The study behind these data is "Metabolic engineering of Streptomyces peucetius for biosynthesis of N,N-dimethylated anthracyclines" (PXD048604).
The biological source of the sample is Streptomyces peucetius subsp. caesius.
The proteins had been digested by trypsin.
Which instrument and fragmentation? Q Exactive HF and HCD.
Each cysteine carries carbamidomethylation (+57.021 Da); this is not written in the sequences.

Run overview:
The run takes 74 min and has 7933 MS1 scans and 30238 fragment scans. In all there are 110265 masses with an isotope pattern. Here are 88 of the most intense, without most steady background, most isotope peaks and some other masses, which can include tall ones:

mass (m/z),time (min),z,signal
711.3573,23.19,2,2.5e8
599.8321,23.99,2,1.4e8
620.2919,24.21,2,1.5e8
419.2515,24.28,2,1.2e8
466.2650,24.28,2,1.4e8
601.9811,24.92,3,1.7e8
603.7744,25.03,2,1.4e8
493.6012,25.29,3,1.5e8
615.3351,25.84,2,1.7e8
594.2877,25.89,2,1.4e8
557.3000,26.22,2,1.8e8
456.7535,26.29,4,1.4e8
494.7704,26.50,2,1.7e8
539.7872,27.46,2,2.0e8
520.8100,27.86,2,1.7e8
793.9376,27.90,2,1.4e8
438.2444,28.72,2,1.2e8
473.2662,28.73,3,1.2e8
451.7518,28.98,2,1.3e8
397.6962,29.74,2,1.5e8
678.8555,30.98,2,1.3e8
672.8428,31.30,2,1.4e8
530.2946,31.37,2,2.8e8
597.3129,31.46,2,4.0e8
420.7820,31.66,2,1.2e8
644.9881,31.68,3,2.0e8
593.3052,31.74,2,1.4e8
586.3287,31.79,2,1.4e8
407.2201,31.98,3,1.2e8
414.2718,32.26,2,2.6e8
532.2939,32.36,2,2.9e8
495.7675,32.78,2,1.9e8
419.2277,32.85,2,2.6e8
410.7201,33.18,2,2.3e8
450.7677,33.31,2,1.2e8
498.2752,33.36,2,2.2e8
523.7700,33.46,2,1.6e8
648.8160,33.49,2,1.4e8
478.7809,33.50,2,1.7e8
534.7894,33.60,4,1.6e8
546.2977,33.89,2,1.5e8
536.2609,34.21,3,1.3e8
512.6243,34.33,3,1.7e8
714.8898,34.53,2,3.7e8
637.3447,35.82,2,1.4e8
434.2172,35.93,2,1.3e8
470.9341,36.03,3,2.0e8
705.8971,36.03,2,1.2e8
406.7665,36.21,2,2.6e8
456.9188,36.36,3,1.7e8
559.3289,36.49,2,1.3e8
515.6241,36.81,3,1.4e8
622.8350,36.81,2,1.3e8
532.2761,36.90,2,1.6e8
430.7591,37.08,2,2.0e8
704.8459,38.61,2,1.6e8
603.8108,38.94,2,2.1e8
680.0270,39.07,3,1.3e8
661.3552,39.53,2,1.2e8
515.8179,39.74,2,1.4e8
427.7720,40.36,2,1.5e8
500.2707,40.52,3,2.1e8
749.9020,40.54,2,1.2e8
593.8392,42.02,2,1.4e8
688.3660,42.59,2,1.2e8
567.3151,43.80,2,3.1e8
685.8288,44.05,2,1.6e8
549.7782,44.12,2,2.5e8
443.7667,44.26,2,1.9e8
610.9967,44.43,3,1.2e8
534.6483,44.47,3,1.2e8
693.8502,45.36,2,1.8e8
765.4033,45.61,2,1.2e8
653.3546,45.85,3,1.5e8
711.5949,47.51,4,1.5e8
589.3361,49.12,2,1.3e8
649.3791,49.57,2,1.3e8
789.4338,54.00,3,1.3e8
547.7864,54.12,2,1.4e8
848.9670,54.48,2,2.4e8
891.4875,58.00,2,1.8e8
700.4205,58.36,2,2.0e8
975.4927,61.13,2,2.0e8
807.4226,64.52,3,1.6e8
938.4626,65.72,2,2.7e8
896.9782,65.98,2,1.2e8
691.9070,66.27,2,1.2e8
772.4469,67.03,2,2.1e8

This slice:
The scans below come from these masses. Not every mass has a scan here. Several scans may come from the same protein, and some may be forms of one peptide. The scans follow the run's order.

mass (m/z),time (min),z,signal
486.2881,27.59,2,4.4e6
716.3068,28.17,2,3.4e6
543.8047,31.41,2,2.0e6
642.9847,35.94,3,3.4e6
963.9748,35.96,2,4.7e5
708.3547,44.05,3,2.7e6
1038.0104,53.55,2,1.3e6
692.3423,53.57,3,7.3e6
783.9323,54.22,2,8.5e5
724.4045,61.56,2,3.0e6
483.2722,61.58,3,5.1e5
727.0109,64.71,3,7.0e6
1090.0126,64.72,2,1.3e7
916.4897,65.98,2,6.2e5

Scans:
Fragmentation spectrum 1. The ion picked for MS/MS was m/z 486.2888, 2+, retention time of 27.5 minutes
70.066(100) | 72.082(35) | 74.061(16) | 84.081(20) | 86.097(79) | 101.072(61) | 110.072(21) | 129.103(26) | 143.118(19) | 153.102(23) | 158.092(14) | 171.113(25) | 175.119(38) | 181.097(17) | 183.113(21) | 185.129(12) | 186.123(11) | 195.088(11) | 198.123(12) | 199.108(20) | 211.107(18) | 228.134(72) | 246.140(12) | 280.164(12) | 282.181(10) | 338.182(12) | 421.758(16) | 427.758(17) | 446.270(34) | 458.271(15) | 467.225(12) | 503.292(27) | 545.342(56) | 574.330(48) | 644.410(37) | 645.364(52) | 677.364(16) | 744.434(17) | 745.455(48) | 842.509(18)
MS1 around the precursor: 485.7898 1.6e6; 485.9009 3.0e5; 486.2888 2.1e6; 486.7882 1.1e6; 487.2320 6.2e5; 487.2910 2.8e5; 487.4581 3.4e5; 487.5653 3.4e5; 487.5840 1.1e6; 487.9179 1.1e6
Likeliest peptide: LNVAAGTAVR
Confidence: confident
Peak annotations:
72.082,immonium V
74.061,immonium T
86.097,immonium L/I
158.092,y1-NH3
175.119,y1
211.107,b2-NH3
228.134,b2
446.270,y4
503.292,y5
574.330,y6
645.364,y7
744.434,y8

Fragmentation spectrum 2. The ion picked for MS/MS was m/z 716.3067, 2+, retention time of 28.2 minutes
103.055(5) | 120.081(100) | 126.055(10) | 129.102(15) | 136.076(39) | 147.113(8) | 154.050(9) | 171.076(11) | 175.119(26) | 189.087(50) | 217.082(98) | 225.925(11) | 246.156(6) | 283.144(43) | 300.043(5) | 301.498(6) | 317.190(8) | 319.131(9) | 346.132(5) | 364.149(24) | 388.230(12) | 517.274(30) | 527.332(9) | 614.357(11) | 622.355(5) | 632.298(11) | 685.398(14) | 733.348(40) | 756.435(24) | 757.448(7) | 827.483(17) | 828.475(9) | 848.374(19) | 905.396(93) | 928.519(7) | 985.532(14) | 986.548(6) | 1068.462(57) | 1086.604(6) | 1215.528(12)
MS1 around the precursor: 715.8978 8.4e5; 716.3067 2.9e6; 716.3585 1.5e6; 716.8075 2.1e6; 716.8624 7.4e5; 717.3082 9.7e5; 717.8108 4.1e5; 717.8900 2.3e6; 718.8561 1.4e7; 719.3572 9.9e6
Likeliest peptide: unassigned

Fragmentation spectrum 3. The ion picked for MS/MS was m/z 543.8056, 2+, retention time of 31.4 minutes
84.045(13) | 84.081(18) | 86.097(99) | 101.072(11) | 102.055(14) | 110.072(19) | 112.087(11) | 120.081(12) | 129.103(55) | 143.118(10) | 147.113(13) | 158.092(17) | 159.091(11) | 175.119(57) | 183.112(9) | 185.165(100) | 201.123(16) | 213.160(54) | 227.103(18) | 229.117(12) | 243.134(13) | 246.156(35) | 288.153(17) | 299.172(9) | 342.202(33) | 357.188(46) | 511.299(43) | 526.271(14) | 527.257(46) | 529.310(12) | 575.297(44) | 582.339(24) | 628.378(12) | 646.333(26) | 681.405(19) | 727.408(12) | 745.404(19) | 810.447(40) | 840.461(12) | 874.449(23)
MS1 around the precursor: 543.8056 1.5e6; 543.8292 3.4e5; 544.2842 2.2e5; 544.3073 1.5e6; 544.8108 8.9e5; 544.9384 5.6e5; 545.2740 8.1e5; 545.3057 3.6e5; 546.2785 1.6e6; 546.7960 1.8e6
Likeliest peptide: VIEVAPGM[Oxidation]VR
Confidence: probable
Peak annotations:
84.045,immonium E-H2O
86.097,immonium L/I
102.055,immonium E
112.087,immonium R-NH3
158.092,y1-NH3
175.119,y1
185.165,a2
201.123,internal EV-CO
213.160,b2
229.117,internal EV
243.134,internal IE
288.153,y5++
342.202,b3
511.299,y5-CH4SO
575.297,y5
582.339,y6-CH4SO
646.333,y6
681.405,y7-CH4SO
745.404,y7
810.447,y8-CH4SO
874.449,y8

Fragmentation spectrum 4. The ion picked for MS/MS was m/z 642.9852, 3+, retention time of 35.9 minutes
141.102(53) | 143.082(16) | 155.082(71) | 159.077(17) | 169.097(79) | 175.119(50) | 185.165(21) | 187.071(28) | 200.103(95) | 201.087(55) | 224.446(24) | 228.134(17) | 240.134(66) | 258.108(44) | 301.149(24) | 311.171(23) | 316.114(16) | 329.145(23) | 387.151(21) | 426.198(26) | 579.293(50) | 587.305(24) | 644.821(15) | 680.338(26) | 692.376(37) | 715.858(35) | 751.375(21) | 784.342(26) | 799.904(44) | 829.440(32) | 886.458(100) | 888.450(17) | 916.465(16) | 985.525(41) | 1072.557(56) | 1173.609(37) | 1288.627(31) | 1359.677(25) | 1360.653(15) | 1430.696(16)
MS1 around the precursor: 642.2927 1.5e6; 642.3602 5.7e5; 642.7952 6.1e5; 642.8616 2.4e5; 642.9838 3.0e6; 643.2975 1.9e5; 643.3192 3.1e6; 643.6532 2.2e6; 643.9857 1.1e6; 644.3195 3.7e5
Likeliest peptide: AGAEPAAADTSVGHLTTMAR
Confidence: confident
Peak annotations:
141.102,internal PA-CO
143.082,internal AA
159.077,internal AD-CO
169.097,internal PA
175.119,y1
187.071,internal AD
200.103,b3
201.087,internal AE
240.134,internal PAA
258.108,internal GAE
301.149,a4
311.171,internal PAAA
329.145,b4
426.198,b5
579.293,y5
587.305,y11++
644.821,y12++
680.338,y13++
692.376,y6
715.858,y14++
751.375,y15++
799.904,y16++
829.440,y7
886.458,y8
985.525,y9
1072.557,y10
1173.609,y11
1288.627,y12
1359.677,y13
1430.696,y14

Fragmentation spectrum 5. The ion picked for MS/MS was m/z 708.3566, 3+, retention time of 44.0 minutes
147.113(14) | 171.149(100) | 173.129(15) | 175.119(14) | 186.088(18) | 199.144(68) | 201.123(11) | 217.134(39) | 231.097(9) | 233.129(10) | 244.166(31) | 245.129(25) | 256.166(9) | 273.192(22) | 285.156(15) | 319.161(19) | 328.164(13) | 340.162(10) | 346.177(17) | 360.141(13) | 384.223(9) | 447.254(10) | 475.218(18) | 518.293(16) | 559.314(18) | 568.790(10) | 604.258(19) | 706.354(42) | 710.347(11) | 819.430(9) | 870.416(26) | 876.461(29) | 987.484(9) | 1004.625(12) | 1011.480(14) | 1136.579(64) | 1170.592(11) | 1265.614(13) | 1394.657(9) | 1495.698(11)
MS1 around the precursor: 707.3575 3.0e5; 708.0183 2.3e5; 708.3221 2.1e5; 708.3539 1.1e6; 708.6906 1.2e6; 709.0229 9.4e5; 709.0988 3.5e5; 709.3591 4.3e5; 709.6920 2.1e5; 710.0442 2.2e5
Likeliest peptide: VVGQPFTEEPYGIGMAKGDK
Confidence: confident
Peak annotations:
147.113,y1
171.149,a2
186.088,internal GQ
199.144,b2
217.134,internal PF-CO
231.097,internal TE
245.129,internal PF
256.166,b3
285.156,internal VGQ
319.161,y3
328.164,internal PFT-H2O
346.177,internal PFT
360.141,internal TEE
384.223,b4
447.254,y4
475.218,internal PFTE
518.293,y5
568.790,y11++
604.258,internal PFTEE
706.354,y7
819.430,y8
870.416,y16++
876.461,y9
987.484,b9
1136.579,y11
1265.614,y12
1394.657,y13
1495.698,y14

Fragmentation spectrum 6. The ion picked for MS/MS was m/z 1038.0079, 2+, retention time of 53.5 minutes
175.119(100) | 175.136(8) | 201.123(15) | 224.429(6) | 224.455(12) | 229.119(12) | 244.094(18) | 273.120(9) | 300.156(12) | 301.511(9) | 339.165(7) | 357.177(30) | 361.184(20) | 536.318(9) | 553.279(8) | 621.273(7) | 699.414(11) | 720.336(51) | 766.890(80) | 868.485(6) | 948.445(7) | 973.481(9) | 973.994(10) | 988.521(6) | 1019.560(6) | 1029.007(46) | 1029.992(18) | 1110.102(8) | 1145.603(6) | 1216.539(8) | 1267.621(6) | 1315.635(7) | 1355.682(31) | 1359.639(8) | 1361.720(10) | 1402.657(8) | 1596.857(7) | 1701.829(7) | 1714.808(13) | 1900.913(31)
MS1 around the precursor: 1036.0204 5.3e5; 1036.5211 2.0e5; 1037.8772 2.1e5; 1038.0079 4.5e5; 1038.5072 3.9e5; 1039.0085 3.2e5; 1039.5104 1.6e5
Likeliest peptide: ENIADLSVERLDVMEADR
Confidence: confident
Peak annotations:
175.119,y1
201.123,internal LS
229.119,internal DL
244.094,b2
273.120,y2-NH3
300.156,internal IAD
339.165,b3-H2O
357.177,b3
361.184,y3
621.273,y5
720.336,y6
766.890,y13++
948.445,y8
973.481,y17++
1029.007,prec-H2O++
1315.635,y11-NH3
1355.682,b12
1402.657,y12-NH3
1701.829,y15-NH3
1900.913,b17

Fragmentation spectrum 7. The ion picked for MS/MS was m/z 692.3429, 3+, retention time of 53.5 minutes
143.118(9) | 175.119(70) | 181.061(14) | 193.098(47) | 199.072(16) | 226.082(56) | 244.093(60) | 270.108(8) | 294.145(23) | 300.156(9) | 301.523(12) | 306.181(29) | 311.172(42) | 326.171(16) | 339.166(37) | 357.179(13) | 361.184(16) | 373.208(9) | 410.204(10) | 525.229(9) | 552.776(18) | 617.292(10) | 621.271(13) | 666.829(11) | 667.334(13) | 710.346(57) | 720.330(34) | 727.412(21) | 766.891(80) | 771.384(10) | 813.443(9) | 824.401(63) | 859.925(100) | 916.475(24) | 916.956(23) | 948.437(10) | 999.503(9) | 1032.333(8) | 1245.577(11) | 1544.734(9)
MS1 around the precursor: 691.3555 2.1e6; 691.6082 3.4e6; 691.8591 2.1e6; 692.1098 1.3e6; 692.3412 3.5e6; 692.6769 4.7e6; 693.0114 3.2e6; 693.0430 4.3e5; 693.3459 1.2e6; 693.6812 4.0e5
The same neutral mass as scan 6, in a different charge state and at about the same time. The peaks in common include scan 6's b2, b3, y1, y3, y5, y6, y8 and y13++.
Likeliest peptide: ENIADLSVERLDVMEADR
Confidence: confident
Peak annotations:
175.119,y1
226.082,b2-H2O
244.093,b2
300.156,internal IAD
339.166,b3-H2O
357.179,b3
361.184,y3
410.204,b4-H2O
525.229,b5-H2O
552.776,y9++
617.292,y10++
621.271,y5
666.829,y11++
667.334,y11++ M+1
710.346,y12++
720.330,y6
766.891,y13++
824.401,y14++
859.925,y15++
916.475,y16++
948.437,y8

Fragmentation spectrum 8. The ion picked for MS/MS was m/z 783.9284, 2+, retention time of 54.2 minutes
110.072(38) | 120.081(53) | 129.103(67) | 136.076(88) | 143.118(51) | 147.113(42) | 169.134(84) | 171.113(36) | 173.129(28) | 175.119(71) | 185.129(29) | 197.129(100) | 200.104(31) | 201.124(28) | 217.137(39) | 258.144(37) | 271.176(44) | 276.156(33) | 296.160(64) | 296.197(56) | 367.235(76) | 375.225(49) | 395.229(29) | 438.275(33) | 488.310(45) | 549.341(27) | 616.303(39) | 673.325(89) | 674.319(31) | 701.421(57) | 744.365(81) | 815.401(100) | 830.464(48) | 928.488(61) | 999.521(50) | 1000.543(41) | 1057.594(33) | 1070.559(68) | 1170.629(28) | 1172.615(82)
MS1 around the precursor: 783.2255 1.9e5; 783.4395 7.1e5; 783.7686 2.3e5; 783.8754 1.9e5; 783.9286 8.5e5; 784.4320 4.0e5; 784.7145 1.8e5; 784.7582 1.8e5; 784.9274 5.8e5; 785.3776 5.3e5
Likeliest peptide: unknown

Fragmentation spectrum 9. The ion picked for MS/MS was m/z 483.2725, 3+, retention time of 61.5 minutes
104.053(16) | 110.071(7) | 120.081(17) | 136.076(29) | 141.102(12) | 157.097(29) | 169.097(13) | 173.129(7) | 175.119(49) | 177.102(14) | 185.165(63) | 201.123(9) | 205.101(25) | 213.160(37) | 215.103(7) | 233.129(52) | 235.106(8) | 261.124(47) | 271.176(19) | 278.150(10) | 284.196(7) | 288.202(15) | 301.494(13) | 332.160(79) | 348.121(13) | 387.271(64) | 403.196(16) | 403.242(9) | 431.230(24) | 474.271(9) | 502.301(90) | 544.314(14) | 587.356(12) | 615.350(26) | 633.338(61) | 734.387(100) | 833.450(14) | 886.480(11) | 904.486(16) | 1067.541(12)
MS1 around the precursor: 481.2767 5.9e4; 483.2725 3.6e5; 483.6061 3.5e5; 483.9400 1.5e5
Likeliest peptide: VLAPYAVTMDVLR
Confidence: confident
Peak annotations:
104.053,immonium M
136.076,immonium Y
141.102,internal AP-CO
169.097,internal AP
173.129,internal VT-CO
175.119,y1
185.165,a2
201.123,internal VT
213.160,b2
215.103,internal DV
233.129,internal PY-CO
235.106,internal YA
261.124,internal PY
271.176,y2-NH3
284.196,b3
288.202,y2
332.160,internal APY
348.121,internal TMD
387.271,y3
403.196,internal APYA
431.230,internal PYAV
502.301,y4
544.314,b5
587.356,a6
615.350,b6
633.338,y5
734.387,y6
833.450,y7
886.480,y8-H2O
904.486,y8
1067.541,y9

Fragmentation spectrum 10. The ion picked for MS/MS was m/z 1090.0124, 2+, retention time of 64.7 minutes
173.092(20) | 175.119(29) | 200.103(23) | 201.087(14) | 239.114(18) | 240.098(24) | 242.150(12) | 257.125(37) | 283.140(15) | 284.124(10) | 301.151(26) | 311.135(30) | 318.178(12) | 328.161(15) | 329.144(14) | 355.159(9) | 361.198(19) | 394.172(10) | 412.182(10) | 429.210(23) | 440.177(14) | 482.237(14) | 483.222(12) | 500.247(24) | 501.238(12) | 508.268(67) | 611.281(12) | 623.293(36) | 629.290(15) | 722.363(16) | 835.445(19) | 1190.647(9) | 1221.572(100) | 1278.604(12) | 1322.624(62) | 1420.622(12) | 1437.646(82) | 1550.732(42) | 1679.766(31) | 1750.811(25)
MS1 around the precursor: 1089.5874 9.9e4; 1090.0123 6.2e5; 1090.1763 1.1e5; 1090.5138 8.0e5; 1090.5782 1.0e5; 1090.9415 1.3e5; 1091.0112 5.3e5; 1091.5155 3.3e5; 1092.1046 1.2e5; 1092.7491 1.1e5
Likeliest peptide: TAQQAEIDTPCELVDFWR
Confidence: confident
Peak annotations:
173.092,b2
175.119,y1
200.103,internal AQ
201.087,internal AE
257.125,internal QQ
283.140,b3-H2O
284.124,b3-NH3
301.151,b3
311.135,internal QAE-H2O
328.161,internal AQQ
329.144,internal QAE
361.198,y2
412.182,b4-NH3
429.210,b4
482.237,b5-H2O
483.222,b5-NH3
500.247,b5
508.268,y3
623.293,y4
629.290,b6
722.363,y5
835.445,y6
1221.572,y9
1322.624,y10
1420.622,y11-NH3
1437.646,y11
1550.732,y12
1679.766,y13
1750.811,y14

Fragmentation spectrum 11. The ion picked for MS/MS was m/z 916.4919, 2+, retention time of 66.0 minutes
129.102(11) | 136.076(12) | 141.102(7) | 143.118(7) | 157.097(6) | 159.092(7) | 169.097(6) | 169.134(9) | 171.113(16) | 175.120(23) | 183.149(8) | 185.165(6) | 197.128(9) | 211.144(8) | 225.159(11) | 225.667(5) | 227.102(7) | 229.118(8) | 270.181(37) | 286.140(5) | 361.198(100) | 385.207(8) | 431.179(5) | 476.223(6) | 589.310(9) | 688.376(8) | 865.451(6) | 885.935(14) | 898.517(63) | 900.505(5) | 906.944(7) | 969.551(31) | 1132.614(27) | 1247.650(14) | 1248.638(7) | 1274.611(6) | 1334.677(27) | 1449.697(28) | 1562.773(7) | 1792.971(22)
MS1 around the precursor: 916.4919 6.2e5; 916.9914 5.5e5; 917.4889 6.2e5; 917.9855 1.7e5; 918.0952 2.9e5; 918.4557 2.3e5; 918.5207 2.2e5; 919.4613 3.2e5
Likeliest peptide: IGVLDSDYAPLVIDWR
Confidence: probable
Peak annotations:
129.102,internal GV-CO
136.076,immonium Y
141.102,internal AP-CO
143.118,a2
157.097,internal GV
159.092,immonium W
169.097,internal AP
171.113,b2
175.120,y1
183.149,internal PL-CO
211.144,internal PL
229.118,internal LD
270.181,b3
361.198,y2
385.207,internal GVLD
431.179,internal LDSD
476.223,y3
589.310,y4
688.376,y5
898.517,y7
969.551,y8
1132.614,y9
1247.650,y10
1334.677,y11
1449.697,y12
1562.773,y13

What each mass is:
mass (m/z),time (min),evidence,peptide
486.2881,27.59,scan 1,LNVAAGTAVR
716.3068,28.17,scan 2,unlabelled
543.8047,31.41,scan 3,VIEVAPGM[Oxidation]VR
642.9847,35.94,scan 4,AGAEPAAADTSVGHLTTMAR
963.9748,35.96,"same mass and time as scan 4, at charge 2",AGAEPAAADTSVGHLTTMAR
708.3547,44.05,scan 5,VVGQPFTEEPYGIGMAKGDK
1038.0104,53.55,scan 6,ENIADLSVERLDVMEADR
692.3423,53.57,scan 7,ENIADLSVERLDVMEADR
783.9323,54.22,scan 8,unlabelled
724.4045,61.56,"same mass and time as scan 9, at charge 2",VLAPYAVTMDVLR
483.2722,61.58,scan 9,VLAPYAVTMDVLR
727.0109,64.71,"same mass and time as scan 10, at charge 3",TAQQAEIDTPCELVDFWR
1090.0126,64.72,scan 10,TAQQAEIDTPCELVDFWR
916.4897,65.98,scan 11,IGVLDSDYAPLVIDWR